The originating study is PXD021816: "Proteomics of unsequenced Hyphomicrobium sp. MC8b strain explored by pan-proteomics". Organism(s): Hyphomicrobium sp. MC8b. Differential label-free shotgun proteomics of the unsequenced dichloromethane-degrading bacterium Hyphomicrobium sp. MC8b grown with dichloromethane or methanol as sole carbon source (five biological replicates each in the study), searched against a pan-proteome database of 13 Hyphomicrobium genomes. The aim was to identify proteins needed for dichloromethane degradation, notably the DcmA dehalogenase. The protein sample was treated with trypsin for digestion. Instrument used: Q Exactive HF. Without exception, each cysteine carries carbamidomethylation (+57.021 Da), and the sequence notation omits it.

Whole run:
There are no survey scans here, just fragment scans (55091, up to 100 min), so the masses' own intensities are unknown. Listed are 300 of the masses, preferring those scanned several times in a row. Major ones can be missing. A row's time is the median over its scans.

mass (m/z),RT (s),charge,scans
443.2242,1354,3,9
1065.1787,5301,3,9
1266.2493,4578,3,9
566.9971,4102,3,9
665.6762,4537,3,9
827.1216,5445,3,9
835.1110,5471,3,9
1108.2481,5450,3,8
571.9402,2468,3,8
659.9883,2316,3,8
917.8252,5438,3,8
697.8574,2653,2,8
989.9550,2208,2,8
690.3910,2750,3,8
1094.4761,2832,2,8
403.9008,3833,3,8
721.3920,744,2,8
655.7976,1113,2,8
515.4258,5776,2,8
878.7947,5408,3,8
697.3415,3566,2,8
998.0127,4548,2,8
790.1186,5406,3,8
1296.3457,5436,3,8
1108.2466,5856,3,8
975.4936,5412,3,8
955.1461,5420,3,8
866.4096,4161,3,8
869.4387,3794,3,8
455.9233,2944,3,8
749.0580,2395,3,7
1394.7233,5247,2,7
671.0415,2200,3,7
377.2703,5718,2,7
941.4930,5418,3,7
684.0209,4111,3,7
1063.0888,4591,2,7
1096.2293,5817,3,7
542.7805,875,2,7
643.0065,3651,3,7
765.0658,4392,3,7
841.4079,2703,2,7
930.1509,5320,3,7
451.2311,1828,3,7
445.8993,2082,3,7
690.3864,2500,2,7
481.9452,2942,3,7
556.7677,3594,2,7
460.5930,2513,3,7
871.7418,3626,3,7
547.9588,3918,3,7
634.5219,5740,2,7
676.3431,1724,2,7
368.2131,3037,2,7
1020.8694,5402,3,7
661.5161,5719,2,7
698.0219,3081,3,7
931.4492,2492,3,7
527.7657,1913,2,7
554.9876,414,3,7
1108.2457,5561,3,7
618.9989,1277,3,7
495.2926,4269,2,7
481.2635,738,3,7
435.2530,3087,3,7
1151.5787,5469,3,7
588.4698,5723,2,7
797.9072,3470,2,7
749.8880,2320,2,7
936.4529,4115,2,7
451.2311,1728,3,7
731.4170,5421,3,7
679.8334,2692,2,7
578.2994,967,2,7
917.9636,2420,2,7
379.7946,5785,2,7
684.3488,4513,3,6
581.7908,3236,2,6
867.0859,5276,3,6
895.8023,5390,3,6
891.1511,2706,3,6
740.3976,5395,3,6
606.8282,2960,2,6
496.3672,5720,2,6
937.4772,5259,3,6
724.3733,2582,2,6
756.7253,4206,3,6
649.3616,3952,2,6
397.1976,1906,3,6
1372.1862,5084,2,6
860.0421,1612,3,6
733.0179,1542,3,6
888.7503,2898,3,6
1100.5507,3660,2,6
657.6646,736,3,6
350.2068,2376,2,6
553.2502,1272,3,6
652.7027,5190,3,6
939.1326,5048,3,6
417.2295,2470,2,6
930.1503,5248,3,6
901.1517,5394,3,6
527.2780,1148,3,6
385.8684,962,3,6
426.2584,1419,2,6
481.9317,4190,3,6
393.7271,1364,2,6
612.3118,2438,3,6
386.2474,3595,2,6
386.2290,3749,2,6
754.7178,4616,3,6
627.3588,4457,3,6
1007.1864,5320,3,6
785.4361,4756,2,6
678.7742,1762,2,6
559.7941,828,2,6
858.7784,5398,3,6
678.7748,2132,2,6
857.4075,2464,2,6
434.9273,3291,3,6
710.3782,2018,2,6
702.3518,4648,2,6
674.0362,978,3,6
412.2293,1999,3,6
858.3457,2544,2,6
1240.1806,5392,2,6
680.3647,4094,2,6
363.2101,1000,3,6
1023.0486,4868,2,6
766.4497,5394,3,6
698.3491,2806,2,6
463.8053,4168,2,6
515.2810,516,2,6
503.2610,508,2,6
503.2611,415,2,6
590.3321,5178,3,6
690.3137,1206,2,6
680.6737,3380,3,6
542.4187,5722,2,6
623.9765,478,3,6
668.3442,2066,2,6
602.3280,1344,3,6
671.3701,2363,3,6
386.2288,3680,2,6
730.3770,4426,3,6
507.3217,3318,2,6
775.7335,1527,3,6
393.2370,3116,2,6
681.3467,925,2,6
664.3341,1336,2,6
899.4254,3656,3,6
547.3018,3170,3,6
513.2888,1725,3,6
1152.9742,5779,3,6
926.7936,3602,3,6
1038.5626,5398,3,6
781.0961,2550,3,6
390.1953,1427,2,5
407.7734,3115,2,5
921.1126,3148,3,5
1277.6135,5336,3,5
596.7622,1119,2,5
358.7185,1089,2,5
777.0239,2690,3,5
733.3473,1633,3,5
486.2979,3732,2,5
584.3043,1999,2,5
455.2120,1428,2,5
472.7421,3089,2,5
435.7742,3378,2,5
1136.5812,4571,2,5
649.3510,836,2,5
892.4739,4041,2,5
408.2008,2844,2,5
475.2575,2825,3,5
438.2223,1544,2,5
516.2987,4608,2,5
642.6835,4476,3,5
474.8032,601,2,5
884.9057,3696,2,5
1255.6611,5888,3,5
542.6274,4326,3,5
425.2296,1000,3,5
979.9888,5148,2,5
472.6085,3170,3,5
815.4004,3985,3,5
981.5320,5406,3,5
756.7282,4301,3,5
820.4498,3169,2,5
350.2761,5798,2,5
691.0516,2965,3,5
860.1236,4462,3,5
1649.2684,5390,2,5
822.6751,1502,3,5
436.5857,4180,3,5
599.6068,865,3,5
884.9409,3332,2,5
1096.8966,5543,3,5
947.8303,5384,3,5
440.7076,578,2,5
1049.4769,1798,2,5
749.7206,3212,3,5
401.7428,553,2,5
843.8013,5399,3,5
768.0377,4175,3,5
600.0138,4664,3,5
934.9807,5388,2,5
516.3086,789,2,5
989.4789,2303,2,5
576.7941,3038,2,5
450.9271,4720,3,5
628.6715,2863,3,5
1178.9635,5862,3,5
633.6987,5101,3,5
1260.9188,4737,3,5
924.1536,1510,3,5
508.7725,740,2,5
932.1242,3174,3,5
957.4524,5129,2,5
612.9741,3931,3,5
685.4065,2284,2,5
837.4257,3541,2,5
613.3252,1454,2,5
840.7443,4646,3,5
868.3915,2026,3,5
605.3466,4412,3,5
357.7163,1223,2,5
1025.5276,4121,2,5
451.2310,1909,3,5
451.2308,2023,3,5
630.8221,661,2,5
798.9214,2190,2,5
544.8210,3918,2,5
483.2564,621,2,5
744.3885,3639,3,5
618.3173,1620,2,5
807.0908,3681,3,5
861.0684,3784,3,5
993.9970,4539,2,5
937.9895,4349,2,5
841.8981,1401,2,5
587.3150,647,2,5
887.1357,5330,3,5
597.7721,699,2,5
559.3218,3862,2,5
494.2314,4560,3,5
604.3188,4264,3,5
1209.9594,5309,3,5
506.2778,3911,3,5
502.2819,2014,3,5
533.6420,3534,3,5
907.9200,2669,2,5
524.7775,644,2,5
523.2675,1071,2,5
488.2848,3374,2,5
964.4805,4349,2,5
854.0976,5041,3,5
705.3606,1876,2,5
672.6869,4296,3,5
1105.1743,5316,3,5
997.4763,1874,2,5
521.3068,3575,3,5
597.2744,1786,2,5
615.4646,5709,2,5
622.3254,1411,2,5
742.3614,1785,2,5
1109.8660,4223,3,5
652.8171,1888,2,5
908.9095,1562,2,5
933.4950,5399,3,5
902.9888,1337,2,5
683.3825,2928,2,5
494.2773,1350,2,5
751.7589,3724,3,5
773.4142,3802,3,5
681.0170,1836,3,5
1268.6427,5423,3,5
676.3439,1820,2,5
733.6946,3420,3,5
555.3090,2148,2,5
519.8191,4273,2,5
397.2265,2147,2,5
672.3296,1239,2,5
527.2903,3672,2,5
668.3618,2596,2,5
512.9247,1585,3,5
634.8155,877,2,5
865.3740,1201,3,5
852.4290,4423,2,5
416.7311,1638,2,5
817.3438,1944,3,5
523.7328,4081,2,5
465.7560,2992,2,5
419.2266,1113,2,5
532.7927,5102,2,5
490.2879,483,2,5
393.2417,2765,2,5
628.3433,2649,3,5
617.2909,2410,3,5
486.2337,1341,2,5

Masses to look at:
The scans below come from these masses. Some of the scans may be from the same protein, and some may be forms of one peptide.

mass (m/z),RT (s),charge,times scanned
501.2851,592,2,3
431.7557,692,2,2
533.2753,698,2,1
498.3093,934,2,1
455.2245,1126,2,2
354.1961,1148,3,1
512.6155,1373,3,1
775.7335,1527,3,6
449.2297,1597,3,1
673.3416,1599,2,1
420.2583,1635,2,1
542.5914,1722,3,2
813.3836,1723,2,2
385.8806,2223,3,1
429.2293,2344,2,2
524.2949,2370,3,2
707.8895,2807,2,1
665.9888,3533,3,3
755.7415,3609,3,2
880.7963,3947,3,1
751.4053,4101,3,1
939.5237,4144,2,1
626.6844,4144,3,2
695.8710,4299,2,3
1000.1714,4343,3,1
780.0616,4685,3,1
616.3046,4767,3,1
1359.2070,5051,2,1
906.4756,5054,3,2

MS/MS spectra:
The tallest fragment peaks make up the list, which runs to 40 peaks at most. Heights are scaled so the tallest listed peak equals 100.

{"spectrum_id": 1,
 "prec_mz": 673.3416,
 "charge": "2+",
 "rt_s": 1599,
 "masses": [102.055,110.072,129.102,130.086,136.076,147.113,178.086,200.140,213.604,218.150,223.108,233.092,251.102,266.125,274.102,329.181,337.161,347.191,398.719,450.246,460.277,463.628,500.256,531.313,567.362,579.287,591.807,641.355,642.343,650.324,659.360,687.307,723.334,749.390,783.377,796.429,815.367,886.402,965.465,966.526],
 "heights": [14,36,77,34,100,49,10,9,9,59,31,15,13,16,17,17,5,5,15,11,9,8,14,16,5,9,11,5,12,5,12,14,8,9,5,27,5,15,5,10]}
Peak assignments:
102.055: imm E
110.072: imm H
129.102: y1-H2O
130.086: y1-NH3
136.076: imm Y
147.113: y1
200.140: y2-H2O
218.150: y2
223.108: a2
233.092: b2-H2O
251.102: b2
266.125: internal HQ
274.102: internal SEG
329.181: y3-H2O
337.161: internal HQA
347.191: y3
398.719: y7++
450.246: internal LHQA
460.277: y4
531.313: y5
591.807: y11++
641.355: y6-H2O
642.343: y6-NH3
687.307: b6
796.429: y7
815.367: b7
886.402: b8
966.526: y9
Hits:
* YSEGLHQALEAK: 99%

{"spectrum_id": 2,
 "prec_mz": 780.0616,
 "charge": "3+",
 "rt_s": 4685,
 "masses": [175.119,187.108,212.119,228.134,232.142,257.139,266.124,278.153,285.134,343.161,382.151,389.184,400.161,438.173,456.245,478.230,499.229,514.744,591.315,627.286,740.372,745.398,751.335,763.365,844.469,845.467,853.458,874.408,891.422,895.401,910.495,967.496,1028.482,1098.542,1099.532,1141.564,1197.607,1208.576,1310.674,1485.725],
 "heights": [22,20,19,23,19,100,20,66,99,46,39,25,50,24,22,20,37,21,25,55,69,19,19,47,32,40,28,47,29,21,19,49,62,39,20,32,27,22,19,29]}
Peak assignments:
228.134: internal VQ
257.139: a2
266.124: internal HQ
278.153: y2
285.134: b2
343.161: internal DVQ
382.151: b3-H2O
389.184: y3-H2O
400.161: b3
438.173: internal HQGD
456.245: internal DVQL
478.230: y4
499.229: b4
514.744: y9++
591.315: y5
627.286: b5
740.372: b6
763.365: y7
853.458: b7
891.422: y8
967.496: b9
1028.482: y9
1098.542: b10
1141.564: y10
1197.607: b11
1485.725: y14
Hits:
* HFDVQLIGGMVLHQGDIAEMK: 99%

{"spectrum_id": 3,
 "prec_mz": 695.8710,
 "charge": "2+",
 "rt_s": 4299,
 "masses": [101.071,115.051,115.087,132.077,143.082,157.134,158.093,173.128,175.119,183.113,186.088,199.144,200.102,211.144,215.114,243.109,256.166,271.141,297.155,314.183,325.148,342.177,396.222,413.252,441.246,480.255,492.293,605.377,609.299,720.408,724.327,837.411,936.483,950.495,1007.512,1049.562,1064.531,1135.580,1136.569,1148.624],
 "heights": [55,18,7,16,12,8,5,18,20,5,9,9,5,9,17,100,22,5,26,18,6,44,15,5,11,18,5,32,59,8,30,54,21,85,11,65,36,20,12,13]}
Peak assignments:
101.071: imm Q
115.051: b2
158.093: y1-NH3
175.119: y1
186.088: internal GQ
199.144: internal VV
215.114: a3
243.109: b3
314.183: a4
325.148: b4-NH3
342.177: b4
413.252: a5
441.246: b5
480.255: y4
609.299: y5
724.327: y6
837.411: y7
950.495: y8
1049.562: y9
1148.624: y10
Hits:
* GGQVVIIDEFTGR: 99%

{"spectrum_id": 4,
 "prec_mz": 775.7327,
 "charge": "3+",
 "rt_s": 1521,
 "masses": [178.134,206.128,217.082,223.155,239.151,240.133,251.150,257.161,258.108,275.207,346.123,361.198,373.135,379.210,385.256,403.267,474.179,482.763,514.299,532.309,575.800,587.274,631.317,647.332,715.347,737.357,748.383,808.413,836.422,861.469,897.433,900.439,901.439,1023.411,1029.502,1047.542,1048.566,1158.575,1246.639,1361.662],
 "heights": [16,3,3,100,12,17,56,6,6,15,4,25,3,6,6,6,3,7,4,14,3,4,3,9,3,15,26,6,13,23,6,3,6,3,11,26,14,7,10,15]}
Peak assignments: none
Hits: unidentified

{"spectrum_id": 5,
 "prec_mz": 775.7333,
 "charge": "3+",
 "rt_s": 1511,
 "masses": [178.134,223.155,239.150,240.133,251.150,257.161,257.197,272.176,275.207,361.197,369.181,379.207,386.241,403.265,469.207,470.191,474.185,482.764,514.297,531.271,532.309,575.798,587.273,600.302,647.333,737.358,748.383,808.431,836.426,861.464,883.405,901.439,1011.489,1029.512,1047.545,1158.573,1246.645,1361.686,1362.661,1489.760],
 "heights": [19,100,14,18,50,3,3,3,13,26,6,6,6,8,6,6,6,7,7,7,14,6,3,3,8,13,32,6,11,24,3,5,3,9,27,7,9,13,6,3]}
Peak assignments: none
Hits: none found

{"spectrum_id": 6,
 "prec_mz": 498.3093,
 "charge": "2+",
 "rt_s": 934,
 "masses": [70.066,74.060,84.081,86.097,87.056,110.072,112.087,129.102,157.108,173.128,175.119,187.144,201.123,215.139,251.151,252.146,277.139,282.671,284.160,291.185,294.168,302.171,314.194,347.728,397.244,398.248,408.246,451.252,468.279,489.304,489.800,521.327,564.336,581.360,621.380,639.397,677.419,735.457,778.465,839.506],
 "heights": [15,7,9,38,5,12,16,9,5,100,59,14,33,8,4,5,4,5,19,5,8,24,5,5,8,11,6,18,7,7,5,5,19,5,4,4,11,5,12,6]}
Peak assignments:
74.060: imm T
86.097: imm L/I
110.072: imm H
112.087: imm R-NH3
157.108: y1-H2O
173.128: a2
175.119: y1
187.144: internal LT-CO
201.123: b2
215.139: internal LT
251.151: internal IH
282.671: y4-NH3++
284.160: b3-H2O
291.185: y4++
294.168: internal HR
302.171: b3
314.194: y2-NH3
347.728: y5++
397.244: b4-H2O
398.248: y6++
451.252: y3-NH3
468.279: y3
489.304: precursor-H2O++
489.800: precursor-NH3++
564.336: y4-NH3
581.360: y4
677.419: y5-NH3
778.465: y6-NH3
Hits:
* SLTLIHRR: 99%

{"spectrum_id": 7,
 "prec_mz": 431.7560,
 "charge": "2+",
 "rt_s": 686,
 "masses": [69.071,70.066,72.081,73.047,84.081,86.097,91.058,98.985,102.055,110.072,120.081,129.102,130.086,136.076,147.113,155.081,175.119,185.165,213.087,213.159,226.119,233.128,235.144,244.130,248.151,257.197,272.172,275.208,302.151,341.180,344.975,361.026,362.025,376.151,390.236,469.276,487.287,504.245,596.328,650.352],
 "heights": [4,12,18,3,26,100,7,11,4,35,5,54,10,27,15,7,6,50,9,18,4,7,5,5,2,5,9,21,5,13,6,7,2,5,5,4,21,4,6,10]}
Peak assignments:
70.066: imm P
72.081: imm V
84.081: imm K-NH3
86.097: imm L/I
129.102: y1-H2O
130.086: y1-NH3
136.076: imm Y
147.113: y1
185.165: a2
213.087: internal PD
213.159: b2
235.144: y4-H2O++
244.130: internal DK
257.197: y2-H2O
275.208: y2
341.180: internal PDK
376.151: internal YPD
390.236: y3
469.276: y4-H2O
487.287: y4
504.245: internal YPDK
650.352: y5
Hits:
* IVYPDKK: 95%

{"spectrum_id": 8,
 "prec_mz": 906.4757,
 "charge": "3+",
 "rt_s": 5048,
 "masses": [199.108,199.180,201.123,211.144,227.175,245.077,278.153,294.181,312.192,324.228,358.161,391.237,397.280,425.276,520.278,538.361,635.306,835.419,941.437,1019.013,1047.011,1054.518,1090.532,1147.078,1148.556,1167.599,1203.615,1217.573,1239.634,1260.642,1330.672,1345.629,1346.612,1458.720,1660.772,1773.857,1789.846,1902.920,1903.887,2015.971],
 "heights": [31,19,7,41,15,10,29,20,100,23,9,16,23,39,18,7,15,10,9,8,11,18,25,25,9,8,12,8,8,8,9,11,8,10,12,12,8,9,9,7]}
Peak assignments:
199.108: b2
199.180: internal LI-CO
201.123: internal IS
211.144: internal PL
227.175: internal LI
245.077: internal ED
294.181: b3-H2O
312.192: b3
324.228: internal PLI
358.161: internal LED
397.280: a4
425.276: b4
538.361: b5
835.419: y7
1047.011: y18++
1090.532: y19++
1147.078: y20++
1203.615: y21++
1239.634: y10
Hits:
* TPLIISGPLEDRADLYQQ(+0.98)IDALM(+15.99)K: 60%
* TPLIISGP(+15.99)LEDRADLYQQ(+0.98)IDALMK: 20%
* TPLIISGPLEDRADLYQ(+0.98)QIDALM(+15.99)K: 5%
The doubt is over which residue is modified.

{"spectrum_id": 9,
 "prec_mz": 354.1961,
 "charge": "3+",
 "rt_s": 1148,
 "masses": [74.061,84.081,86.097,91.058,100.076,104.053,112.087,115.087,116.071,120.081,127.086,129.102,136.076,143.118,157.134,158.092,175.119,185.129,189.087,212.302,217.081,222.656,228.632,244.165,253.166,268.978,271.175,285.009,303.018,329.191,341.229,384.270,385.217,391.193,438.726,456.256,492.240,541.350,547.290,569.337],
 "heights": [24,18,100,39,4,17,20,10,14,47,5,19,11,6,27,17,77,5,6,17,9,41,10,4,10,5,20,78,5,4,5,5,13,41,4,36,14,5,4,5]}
Peak assignments:
74.061: imm T
86.097: imm L/I
112.087: imm R-NH3
157.134: a2
158.092: y1-NH3
175.119: y1
185.129: b2
189.087: internal TS
217.081: internal SE
228.632: b4++
341.229: b3
385.217: internal IRD
391.193: y3
438.726: y7++
456.256: b4
492.240: y4
569.337: b5
Hits:
* AIRDLTSER: 99%

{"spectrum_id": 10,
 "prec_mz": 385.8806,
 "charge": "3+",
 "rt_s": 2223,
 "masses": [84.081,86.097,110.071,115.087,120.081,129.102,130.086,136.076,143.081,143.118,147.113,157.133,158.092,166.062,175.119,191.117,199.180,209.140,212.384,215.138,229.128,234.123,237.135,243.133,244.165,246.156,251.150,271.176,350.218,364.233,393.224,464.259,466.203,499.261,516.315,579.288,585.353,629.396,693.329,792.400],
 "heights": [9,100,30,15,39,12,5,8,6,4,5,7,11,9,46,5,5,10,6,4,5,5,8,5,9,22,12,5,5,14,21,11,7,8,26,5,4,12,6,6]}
Peak assignments:
86.097: imm L/I
110.071: imm H
120.081: imm F
158.092: y1-NH3
175.119: y1
199.180: a2
209.140: internal HV-CO
229.128: y2-NH3
237.135: internal HV
246.156: y2
251.150: internal LH
350.218: internal LHV
364.233: b3
393.224: y3
464.259: y4
466.203: internal HVND
579.288: y5
693.329: y6
792.400: y7
Hits:
* ILHVNDAFAR: 95%

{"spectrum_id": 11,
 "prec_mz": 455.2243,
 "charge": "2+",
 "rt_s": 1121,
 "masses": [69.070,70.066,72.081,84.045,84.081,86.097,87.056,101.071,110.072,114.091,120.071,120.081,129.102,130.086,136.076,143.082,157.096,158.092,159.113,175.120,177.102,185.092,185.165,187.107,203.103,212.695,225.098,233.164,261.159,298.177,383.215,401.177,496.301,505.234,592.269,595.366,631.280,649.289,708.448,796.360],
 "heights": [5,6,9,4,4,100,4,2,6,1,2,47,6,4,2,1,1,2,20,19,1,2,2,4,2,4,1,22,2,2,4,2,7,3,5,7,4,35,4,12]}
Peak assignments:
84.045: imm E-H2O
86.097: imm L/I
87.056: imm N
120.081: imm F
158.092: y1-NH3
175.120: y1
233.164: a2
261.159: b2
401.177: y3-NH3
505.234: y4
592.269: y5
631.280: y6-H2O
649.289: y6
796.360: y7
Hits:
* IFGSSNER: 99%

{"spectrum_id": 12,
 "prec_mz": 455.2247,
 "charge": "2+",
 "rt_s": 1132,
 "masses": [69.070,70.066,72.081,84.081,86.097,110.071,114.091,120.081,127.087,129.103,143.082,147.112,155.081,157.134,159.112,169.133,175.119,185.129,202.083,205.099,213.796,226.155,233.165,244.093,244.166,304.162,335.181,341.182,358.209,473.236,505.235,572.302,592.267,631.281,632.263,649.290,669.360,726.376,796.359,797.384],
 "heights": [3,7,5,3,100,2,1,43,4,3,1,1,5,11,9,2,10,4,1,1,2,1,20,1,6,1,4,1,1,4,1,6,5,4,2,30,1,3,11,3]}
The same precursor as scan 11 and at about the same time. Shared peaks include scan 11's y1, y4, y5, y6 and y7.
Peak assignments:
86.097: imm L/I
120.081: imm F
175.119: y1
202.083: internal SN
233.165: a2
244.093: internal NE
304.162: y2
505.235: y4
592.267: y5
631.281: y6-H2O
632.263: y6-NH3
649.290: y6
796.359: y7
Hits:
* IFGSSNER: 99%

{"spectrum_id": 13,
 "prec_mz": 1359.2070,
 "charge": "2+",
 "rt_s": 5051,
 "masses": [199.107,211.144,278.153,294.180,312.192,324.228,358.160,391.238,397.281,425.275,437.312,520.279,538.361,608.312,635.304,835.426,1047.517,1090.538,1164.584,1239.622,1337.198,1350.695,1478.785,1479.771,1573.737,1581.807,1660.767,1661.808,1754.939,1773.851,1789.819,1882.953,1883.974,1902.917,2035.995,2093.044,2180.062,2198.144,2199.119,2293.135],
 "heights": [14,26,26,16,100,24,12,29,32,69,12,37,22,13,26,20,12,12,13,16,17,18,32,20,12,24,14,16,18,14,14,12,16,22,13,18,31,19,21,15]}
Peak assignments:
199.107: b2
211.144: internal PL
294.180: b3-H2O
312.192: b3
324.228: internal PLI
358.160: internal LED
397.281: a4
425.275: b4
437.312: internal PLII
538.361: b5
1090.538: y19++
1239.622: y10
1350.695: precursor-NH3++
1478.785: b14
1581.807: y13
1754.939: b16
1883.974: b17
2035.995: y17
2093.044: y18
2180.062: y19
2293.135: y20
Hits:
* TPLIISGPLEDRADLYQ(+0.98)QIDALM(+15.99)K: 55%
* TPLIISGPLEDRADLYQQ(+0.98)IDALM(+15.99)K: 30%
The doubt is over which residue is modified.

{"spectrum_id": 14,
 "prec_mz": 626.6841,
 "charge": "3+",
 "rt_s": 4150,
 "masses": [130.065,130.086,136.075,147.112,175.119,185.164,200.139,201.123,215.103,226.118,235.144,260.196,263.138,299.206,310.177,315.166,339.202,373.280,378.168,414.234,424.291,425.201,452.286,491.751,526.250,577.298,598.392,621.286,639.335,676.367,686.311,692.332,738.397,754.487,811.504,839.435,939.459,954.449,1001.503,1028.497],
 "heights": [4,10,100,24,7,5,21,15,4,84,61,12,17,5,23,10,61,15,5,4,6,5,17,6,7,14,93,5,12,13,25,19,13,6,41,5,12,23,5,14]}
Peak assignments:
130.086: y1-NH3
136.075: imm Y
147.112: y1
200.139: internal AK
215.103: internal DV
226.118: internal PQ
235.144: a2
260.196: y2
263.138: b2
299.206: internal VAK
315.166: internal AKD
339.202: internal PQI
373.280: y3
378.168: internal DVY
414.234: internal VAKD
452.286: internal PQIL
577.298: b5
598.392: y5
676.367: b6
754.487: y7
811.504: y8
839.435: b7
954.449: b8
Hits:
* YVAKDVYDIGGVPQILK: 99%

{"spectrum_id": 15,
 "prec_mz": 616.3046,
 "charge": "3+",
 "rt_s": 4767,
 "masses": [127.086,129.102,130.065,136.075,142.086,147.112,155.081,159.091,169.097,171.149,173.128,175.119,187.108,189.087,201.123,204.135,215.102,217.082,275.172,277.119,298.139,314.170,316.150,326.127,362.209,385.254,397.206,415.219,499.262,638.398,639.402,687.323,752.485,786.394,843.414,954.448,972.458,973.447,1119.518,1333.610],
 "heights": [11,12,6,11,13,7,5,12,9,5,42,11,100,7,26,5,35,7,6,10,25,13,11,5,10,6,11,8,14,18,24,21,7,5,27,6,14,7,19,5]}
Peak assignments:
129.102: y1-H2O
147.112: y1
173.128: internal VT-CO
187.108: a2
201.123: internal VT
204.135: y2
215.102: b2
275.172: y3
277.119: internal FE
298.139: b3-H2O
314.170: internal VVD
316.150: b3
326.127: internal GMH
397.206: b4-H2O
415.219: b4
499.262: y5
687.323: y7
786.394: y8
843.414: y9
954.448: y10-H2O
972.458: y10
1119.518: y11
1333.610: y13
Hits:
* DVTVVDVFEGVGMHSAGK: 99%

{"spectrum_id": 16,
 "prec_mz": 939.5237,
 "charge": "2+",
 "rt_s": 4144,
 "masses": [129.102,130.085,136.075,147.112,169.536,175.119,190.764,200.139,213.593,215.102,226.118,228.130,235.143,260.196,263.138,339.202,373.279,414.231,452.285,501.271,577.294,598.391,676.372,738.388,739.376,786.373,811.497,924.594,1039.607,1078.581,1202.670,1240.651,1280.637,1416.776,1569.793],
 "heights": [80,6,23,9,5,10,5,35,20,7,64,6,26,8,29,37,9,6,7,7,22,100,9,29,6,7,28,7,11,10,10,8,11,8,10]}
The same neutral mass as scan 14, in a different charge state and at about the same time. Recurring here: scan 14's b2, b5, b6, y1, y2, y3, y5 and y8.
Peak assignments:
129.102: y1-H2O
130.085: y1-NH3
136.075: imm Y
147.112: y1
200.139: internal AK
215.102: internal DV
226.118: internal PQ
235.143: a2
260.196: y2
263.138: b2
339.202: internal PQI
373.279: y3
414.231: internal VAKD
452.285: internal PQIL
577.294: b5
598.391: y5
676.372: b6
811.497: y8
924.594: y9
1039.607: y10
1202.670: y11
1280.637: b12
1416.776: y13
Hits:
* YVAKDVYDIGGVPQILK: 99%

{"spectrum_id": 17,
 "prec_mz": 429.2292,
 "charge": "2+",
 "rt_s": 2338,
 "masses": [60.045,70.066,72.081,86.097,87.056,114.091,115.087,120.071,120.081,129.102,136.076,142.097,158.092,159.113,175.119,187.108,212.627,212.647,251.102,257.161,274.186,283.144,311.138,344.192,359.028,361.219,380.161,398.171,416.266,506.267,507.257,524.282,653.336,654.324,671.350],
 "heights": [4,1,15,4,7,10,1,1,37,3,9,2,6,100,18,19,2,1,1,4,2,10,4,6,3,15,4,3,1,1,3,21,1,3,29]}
Peak assignments:
60.045: a1
72.081: imm V
120.081: imm F
136.076: imm Y
158.092: y1-NH3
159.113: a2
175.119: y1
187.108: b2
251.102: internal YS
257.161: y2-NH3
274.186: y2
283.144: internal FY-CO
311.138: internal FY
344.192: y3-NH3
361.219: y3
380.161: internal FYS-H2O
398.171: internal FYS
506.267: y4-H2O
507.257: y4-NH3
524.282: y4
653.336: y5-H2O
654.324: y5-NH3
671.350: y5
Hits:
* SVFYSVR: 95%

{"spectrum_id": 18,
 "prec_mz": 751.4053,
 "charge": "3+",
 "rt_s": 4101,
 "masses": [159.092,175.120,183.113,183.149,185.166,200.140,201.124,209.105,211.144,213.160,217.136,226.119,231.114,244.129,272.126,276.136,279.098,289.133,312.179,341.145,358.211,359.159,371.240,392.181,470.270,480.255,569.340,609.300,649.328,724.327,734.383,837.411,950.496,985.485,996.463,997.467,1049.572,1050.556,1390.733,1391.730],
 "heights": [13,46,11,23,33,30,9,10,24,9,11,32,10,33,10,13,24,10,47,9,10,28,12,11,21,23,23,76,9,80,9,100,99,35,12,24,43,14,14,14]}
Relative to scan 3, this peptide measures about 861.47 Da heavier. Shared peaks include scan 3's y1, y4, y5, y6, y7, y8 and y9.
Peak assignments:
175.120: y1
185.166: internal IV-CO
213.160: internal IV
226.119: b2-H2O
244.129: b2
279.098: internal DY
341.145: b3-H2O
359.159: b3
392.181: internal DYI
480.255: y4
609.300: y5
724.327: y6
734.383: b6
837.411: y7
950.496: y8
1049.572: y9
1390.733: y13
1391.730: y13 iso1
Hits:
* DKDYIVKGGQVVIIDEFTGR: 99%

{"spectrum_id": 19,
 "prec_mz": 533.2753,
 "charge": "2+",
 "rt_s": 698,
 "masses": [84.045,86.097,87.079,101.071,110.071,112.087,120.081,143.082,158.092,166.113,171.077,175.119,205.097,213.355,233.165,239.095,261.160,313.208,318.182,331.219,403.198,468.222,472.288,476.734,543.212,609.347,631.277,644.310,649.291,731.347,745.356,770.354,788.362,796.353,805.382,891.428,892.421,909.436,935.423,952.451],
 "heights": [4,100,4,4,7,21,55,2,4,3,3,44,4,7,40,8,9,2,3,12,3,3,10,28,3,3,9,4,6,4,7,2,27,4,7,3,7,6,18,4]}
Relative to scan 12, this peptide measures about 156.10 Da heavier. The peaks in common include that scan's y1. Shifted by that mass: that scan's y6 to 805.382 (y7 here), y7 to 952.451 (y8 here).
Peak assignments:
84.045: imm E-H2O
86.097: imm L/I
112.087: imm R-NH3
120.081: imm F
158.092: y1-NH3
175.119: y1
205.097: internal FG
233.165: a2
261.160: b2
313.208: y2-H2O
318.182: b3
331.219: y2
403.198: y7++
468.222: y8-NH3++
476.734: y8++
644.310: y5-NH3
731.347: y6-NH3
788.362: y7-NH3
805.382: y7
891.428: b8
935.423: y8-NH3
952.451: y8
Hits:
* IFGSSNERR: 75%

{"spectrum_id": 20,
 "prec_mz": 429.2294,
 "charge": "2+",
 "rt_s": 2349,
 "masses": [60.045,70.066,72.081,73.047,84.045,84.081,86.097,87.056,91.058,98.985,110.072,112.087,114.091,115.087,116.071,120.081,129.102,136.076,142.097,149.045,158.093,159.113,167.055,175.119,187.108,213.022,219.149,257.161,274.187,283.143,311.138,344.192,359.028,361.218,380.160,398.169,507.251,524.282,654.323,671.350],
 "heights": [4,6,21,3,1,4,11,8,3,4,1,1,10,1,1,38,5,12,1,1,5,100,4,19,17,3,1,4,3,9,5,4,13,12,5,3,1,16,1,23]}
Same precursor as scan 17 and at about the same time. Shared peaks include scan 17's b2, y1, y2, y3, y4 and y5.
Peak assignments:
60.045: a1
72.081: imm V
112.087: imm R-NH3
120.081: imm F
136.076: imm Y
158.093: y1-NH3
159.113: a2
175.119: y1
187.108: b2
257.161: y2-NH3
274.187: y2
283.143: internal FY-CO
311.138: internal FY
344.192: y3-NH3
361.218: y3
380.160: internal FYS-H2O
398.169: internal FYS
507.251: y4-NH3
524.282: y4
654.323: y5-NH3
671.350: y5
Hits:
* SVFYSVR: 95%

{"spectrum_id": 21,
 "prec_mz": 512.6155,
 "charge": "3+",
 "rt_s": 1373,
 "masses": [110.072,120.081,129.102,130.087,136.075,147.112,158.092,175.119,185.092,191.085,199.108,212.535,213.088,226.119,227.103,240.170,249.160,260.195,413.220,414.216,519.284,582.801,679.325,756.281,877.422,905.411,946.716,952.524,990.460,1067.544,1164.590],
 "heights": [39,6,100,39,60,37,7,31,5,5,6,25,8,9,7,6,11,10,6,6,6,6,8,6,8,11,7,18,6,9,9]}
Peak assignments:
120.081: imm F
129.102: b2++
130.087: y1-NH3
136.075: imm Y
147.112: y1
199.108: internal PE-CO
227.103: internal PE
240.170: b2-NH3
260.195: y2
582.801: y9++
877.422: b7-NH3
952.524: y7
1067.544: y8
1164.590: y9
Hits:
* KKDPDFYRPELK: 80%

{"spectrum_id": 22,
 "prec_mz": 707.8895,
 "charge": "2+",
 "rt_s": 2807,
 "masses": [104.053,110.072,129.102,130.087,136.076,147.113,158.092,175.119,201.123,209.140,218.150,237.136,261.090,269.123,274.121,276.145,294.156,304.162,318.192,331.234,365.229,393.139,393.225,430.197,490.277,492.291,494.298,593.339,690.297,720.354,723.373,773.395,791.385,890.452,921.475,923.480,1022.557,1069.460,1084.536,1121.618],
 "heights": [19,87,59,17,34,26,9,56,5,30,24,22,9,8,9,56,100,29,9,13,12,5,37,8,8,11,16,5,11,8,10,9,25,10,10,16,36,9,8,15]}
Peak assignments:
110.072: imm H
129.102: a2
130.087: y1-NH3
136.076: imm Y
147.113: y1
201.123: y2-NH3
209.140: internal VH-CO
218.150: y2
237.136: internal VH
276.145: b3-H2O
294.156: b3
331.234: y3
365.229: a4
393.139: internal NDY
393.225: b4
492.291: b5
494.298: y4
593.339: b6
723.373: y6
921.475: b9
923.480: y8
1022.557: y9
1084.536: b10
1121.618: y10
Hits:
* GVHVVTVNDYLAK: 99%

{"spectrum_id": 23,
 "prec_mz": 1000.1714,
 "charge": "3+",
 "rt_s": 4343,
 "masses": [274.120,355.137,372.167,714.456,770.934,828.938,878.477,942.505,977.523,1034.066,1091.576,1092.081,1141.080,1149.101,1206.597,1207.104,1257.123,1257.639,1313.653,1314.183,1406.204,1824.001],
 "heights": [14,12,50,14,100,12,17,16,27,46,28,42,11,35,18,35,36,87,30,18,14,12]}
Peak assignments:
355.137: b3-NH3
372.167: b3
977.523: y17++
1034.066: y18++
1091.576: y19++
1092.081: y19++ iso1
1149.101: y20++
1206.597: y21++
1207.104: y21++ iso1
1257.123: y22++
1313.653: y23++
1406.204: y25++
Hits:
* WGQLTDDDIAKVNGNREQLEGILQER isolated at M+1: 90%

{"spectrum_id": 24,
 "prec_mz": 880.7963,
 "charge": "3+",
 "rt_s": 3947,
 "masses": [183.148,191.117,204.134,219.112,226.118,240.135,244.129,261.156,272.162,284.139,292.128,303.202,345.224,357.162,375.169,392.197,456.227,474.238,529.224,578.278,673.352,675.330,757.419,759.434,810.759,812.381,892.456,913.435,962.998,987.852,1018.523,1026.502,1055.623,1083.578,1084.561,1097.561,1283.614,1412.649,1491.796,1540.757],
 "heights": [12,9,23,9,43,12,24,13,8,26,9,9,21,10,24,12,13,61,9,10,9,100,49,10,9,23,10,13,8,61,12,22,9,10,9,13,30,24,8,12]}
Peak assignments:
244.129: y2-NH3
261.156: y2
272.162: internal TLG
284.139: internal PW
357.162: b3-H2O
375.169: b3
392.197: y3
456.227: b4-H2O
474.238: b4
529.224: internal PWMN
578.278: y4
675.330: y5
812.381: y6
913.435: y7
962.998: y17++
1018.523: y18-NH3++
1026.502: y8
1083.578: y19++
1097.561: y9
1283.614: y11
1412.649: y12
1540.757: y13
Hits:
* MDKVLQTLGLKEGEAITHPWMNK isolated at M+1: 99%

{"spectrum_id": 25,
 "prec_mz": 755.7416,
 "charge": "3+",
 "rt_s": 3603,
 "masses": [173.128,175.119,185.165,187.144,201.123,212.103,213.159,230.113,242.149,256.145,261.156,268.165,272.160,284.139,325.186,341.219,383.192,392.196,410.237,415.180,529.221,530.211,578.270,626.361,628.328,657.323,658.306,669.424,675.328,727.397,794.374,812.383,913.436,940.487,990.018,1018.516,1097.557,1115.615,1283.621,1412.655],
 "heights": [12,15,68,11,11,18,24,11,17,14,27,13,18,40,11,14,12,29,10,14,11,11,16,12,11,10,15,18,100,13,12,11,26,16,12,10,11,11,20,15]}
Peak assignments:
185.165: a2
212.103: internal QT-H2O
213.159: b2
230.113: internal QT
242.149: internal LQ
256.145: internal PW-CO
261.156: y2
272.160: internal TLG
284.139: internal PW
341.219: b3
392.196: y3
415.180: internal PWM
529.221: internal PWMN
578.270: y4
658.306: y5-NH3
675.328: y5
812.383: y6
913.436: y7
1018.516: y18-NH3++
1097.557: y9
1283.621: y11
1412.655: y12
Hits:
* VLQTLGLKEGEAITHPWMNK: 99%

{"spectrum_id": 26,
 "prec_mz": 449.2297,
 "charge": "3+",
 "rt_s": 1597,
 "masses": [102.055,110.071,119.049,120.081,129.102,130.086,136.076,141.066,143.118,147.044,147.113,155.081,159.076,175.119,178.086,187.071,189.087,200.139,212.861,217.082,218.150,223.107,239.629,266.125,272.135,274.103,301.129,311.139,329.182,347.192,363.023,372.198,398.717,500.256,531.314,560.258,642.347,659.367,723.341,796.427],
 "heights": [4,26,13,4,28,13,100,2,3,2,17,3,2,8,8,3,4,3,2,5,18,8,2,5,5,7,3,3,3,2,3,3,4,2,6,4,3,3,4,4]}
The same neutral mass as scan 1, at another charge and at about the same time. Recurring here: that scan's y1, y2, y3, y5, y7 and y7++.
Peak assignments:
102.055: imm E
110.071: imm H
129.102: y1-H2O
130.086: y1-NH3
136.076: imm Y
147.113: y1
159.076: internal EG-CO
187.071: internal EG
189.087: internal SE-CO
200.139: y2-H2O
217.082: internal SE
218.150: y2
223.107: a2
266.125: internal HQ
274.103: internal SEG
329.182: y3-H2O
347.192: y3
398.717: y7++
500.256: b9++
531.314: y5
642.347: y6-NH3
659.367: y6
796.427: y7
Hits:
* YSEGLHQALEAK: 99%

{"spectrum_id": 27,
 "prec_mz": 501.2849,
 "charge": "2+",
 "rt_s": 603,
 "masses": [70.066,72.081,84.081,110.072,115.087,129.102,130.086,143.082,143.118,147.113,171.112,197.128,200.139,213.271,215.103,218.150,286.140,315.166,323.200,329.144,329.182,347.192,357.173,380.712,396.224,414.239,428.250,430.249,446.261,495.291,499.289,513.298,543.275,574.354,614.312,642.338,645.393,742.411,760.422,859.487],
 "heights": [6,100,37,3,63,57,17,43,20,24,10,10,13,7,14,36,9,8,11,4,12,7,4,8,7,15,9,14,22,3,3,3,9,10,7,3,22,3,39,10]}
Peak assignments:
72.081: imm V
84.081: imm K-NH3
115.087: a2
129.102: y1-H2O
130.086: y1-NH3
143.082: b2
143.118: internal AV-CO
147.113: y1
171.112: internal AV
200.139: y2-H2O
215.103: internal VD
218.150: y2
286.140: internal AVD
315.166: internal DAK
323.200: y6++
329.182: y3-H2O
347.192: y3
357.173: b4
380.712: y7++
428.250: y4-H2O
430.249: y8++
446.261: y4
574.354: y5
645.393: y6
742.411: y7-H2O
760.422: y7
859.487: y8
Hits:
* AAVDAKVEAK: 99%

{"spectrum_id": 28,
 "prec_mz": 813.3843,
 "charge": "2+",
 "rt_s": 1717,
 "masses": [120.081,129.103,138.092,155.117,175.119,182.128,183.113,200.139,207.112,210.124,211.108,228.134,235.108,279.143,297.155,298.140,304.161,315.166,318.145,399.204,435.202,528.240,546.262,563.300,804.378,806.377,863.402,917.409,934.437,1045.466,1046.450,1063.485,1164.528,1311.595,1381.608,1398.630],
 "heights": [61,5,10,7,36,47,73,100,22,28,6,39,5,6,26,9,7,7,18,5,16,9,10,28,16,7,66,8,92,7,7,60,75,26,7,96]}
Peak assignments:
120.081: imm F
175.119: y1
200.139: a2
207.112: internal SF-CO
210.124: b2-H2O
211.108: b2-NH3
228.134: b2
235.108: internal SF
297.155: b3-H2O
298.140: b3-NH3
304.161: y2
315.166: b3
435.202: y3
563.300: y4
804.378: precursor-H2O++
806.377: y6
863.402: y7
1045.466: b10-H2O
1046.450: b10-NH3
1164.528: y10
1311.595: y11
1381.608: y12-NH3
1398.630: y12
Hits:
* QVSFSE(+14.02)AGNEKMER: 35%

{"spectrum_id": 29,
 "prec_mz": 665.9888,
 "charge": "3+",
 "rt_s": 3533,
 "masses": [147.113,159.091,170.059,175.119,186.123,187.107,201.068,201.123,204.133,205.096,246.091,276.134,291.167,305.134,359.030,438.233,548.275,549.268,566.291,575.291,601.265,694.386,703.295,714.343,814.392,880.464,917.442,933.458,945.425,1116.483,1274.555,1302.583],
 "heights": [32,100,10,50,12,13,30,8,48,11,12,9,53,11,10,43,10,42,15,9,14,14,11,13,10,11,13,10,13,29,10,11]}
Peak assignments:
147.113: y1
159.091: imm W
186.123: y2-H2O
187.107: y2-NH3
204.133: y2
246.091: b2
276.134: internal QF
291.167: y3
438.233: y4
548.275: y5-H2O
549.268: y5-NH3
566.291: y5
694.386: y6
703.295: b5
880.464: y7
945.425: b7
1116.483: b9
Hits:
* MNWDRVE(+14.02)GNWKQFSGK: 65%
* MNWD(+14.02)RVEGNWKQFSGK: 15%
* MNWDR(+14.02)VEGNWKQFSGK: 5%
The doubt is over which residue is modified.

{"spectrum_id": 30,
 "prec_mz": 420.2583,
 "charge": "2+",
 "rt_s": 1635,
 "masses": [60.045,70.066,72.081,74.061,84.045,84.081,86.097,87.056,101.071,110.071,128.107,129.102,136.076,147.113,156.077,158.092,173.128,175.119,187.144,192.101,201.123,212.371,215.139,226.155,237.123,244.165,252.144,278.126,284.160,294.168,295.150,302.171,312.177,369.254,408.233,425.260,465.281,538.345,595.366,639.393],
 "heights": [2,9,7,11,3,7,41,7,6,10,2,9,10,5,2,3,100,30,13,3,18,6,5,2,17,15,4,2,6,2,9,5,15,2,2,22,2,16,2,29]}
Relative to scan 6, the neutral mass is about 156.10 Da lighter. The peaks in common include that scan's b2, b3 and y1. Shifted by that mass: scan 6's y3 to 312.177 (y2 here), y4 to 425.260 (y3 here).
Peak assignments:
60.045: a1
74.061: imm T
86.097: imm L/I
110.071: imm H
158.092: y1-NH3
173.128: a2
175.119: y1
187.144: internal LT-CO
201.123: b2
215.139: internal LT
284.160: b3-H2O
294.168: y2-H2O
295.150: y2-NH3
302.171: b3
312.177: y2
408.233: y3-NH3
425.260: y3
465.281: internal TLIH
538.345: y4
639.393: y5
Hits:
* SLTLIHR: 99%

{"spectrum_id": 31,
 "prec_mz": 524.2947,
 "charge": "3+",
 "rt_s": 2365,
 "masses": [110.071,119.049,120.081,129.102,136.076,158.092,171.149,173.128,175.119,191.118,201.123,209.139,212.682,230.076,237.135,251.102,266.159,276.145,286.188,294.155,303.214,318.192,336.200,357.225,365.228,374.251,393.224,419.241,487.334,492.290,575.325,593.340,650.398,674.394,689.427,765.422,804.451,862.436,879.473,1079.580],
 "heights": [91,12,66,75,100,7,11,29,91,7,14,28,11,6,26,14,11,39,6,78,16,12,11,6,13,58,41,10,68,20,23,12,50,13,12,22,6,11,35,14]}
Against scan 22, this peptide measures about 156.10 Da heavier. Shared peaks include that scan's b3, b4, b5 and b6. Moved by the same mass: scan 22's y1 to 303.214 (y2 here), y2 to 374.251 (y3 here), y3 to 487.334 (y4 here), y4 to 650.398 (y5 here), y6 to 879.473 (y7 here).
Peak assignments:
110.071: imm H
129.102: a2
136.076: imm Y
158.092: y1-NH3
173.128: internal VT-CO
175.119: y1
201.123: internal VT
209.139: internal VH-CO
230.076: internal ND
237.135: internal VH
266.159: a3
276.145: b3-H2O
286.188: y2-NH3
294.155: b3
303.214: y2
336.200: internal VHV
357.225: y3-NH3
365.228: a4
374.251: y3
393.224: b4
487.334: y4
492.290: b5
575.325: b6-H2O
593.340: b6
650.398: y5
674.394: b7-H2O
765.422: y6
862.436: y7-NH3
879.473: y7
1079.580: y9
Hits:
* GVHVVTVNDYLAKR: 99%

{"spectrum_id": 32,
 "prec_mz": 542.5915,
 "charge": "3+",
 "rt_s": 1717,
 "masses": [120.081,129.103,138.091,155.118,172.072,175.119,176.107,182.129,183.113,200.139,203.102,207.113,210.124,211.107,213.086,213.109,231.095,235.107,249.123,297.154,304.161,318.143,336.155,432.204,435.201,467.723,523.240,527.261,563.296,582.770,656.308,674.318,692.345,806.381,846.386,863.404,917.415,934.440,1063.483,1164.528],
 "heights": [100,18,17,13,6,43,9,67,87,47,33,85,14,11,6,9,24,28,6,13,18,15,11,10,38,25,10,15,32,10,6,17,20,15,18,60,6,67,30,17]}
Peak assignments:
120.081: imm F
172.072: internal GN
175.119: y1
200.139: a2
203.102: internal SE(+14.02)-CO
207.113: internal SF-CO
210.124: b2-H2O
211.107: b2-NH3
213.086: internal SE(+14.02)-H2O
231.095: internal SE(+14.02)
235.107: internal SF
297.154: b3-H2O
304.161: y2
432.204: y7++
435.201: y3
467.723: y8++
563.296: y4
582.770: y10++
656.308: y11++
674.318: b6-H2O
692.345: y5
806.381: y6
846.386: y7-NH3
863.404: y7
1164.528: y10
Hits:
* QVSFSE(+14.02)AGNEKMER: 70%

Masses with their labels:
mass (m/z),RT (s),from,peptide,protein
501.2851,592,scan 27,AAVDAKVEAK,a variant or close relative of secA
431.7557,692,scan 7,IVYPDKK,Ferredoxin--NADP reductase (A0A1I7NVA1)
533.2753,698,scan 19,IFGSSNERR (uncertain),"secA, if the peptide is right"
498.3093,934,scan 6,SLTLIHRR,Ferredoxin--NADP reductase (A0A1I7NVA1)
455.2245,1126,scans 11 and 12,IFGSSNER,secA
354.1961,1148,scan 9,AIRDLTSER,Ribosomal RNA small subunit methyltransferase E (A0A1I7NLJ0)
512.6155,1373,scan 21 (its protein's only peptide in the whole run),KKDPDFYRPELK (uncertain),"Catalase-related peroxidase (A0A1I7NLZ0), if the peptide is right (rests on one peptide)"
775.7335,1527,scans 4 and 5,not assigned,-
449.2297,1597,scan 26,YSEGLHQALEAK,secA
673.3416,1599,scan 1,YSEGLHQALEAK,secA
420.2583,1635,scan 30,SLTLIHR,Ferredoxin--NADP reductase (A0A1I7NVA1)
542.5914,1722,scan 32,QVSFSE(+14.02)AGNEKMER (uncertain),"secA, if the peptide is right"
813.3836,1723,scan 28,QVSFSE(+14.02)AGNEKMER (only a guess),"secA, if the peptide is right"
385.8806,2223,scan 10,ILHVNDAFAR,-
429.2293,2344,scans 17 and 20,SVFYSVR,Ferredoxin--NADP reductase (A0A1I7NVA1)
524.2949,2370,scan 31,GVHVVTVNDYLAKR,secA
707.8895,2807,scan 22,GVHVVTVNDYLAK,secA
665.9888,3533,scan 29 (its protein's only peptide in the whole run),MNWDRVE(+14.02)GNWKQFSGK (site uncertain),"Uncharacterized conserved protein YjbJ, UPF0337 family (A0A1I7NBX3) (rests on one peptide)"
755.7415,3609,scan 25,VLQTLGLKEGEAITHPWMNK,a variant or close relative of secA
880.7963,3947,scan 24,MDKVLQTLGLKEGEAITHPWMNK isolated at M+1,a variant or close relative of secA
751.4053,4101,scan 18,DKDYIVKGGQVVIIDEFTGR,secA
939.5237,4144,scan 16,YVAKDVYDIGGVPQILK,ilvD
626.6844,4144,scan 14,YVAKDVYDIGGVPQILK,ilvD
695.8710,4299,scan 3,GGQVVIIDEFTGR,secA
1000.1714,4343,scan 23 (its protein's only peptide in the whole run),WGQLTDDDIAKVNGNREQLEGILQER isolated at M+1,"Uncharacterized conserved protein YjbJ, UPF0337 family (A0A1I7NBX3) (rests on one peptide)"
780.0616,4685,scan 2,HFDVQLIGGMVLHQGDIAEMK,secA
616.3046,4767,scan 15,DVTVVDVFEGVGMHSAGK,ilvD
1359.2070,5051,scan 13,TPLIISGPLEDRADLYQ(+0.98)QIDALM(+15.99)K (site uncertain),secA
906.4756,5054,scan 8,TPLIISGPLEDRADLYQQ(+0.98)IDALM(+15.99)K (site uncertain),secA

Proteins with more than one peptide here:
- Scans 1, 2, 3, 8, 11, 12, 13, 18, 22, 24, 25, 26, 27 and 31: 11 peptides of Protein translocase subunit SecA (secA, A0A1I7NS47, Hyphomicrobium facile) or of its close relatives. Scans 19, 28 and 32 may belong here too.
- Scans 6, 7, 17, 20 and 30: 4 peptides of Ferredoxin--NADP reductase (SAMN04488557_3731, A0A1I7NVA1, Hyphomicrobium facile). These scans cover residues 160-166, 198-205 and 335-341 of its 360 residues.
- Scans 14, 15 and 16: 2 peptides of Dihydroxy-acid dehydratase (ilvD, N0B241, Hyphomicrobium denitrificans). These scans cover residues 164-181 and 319-335 of its 574 residues.
- Scans 23 and 29: 2 peptides of Uncharacterized conserved protein YjbJ, UPF0337 family (SAMN04488557_1505, A0A1I7NBX3, Hyphomicrobium facile). These scans cover residues 1-16 and 21-46 of its 65 residues.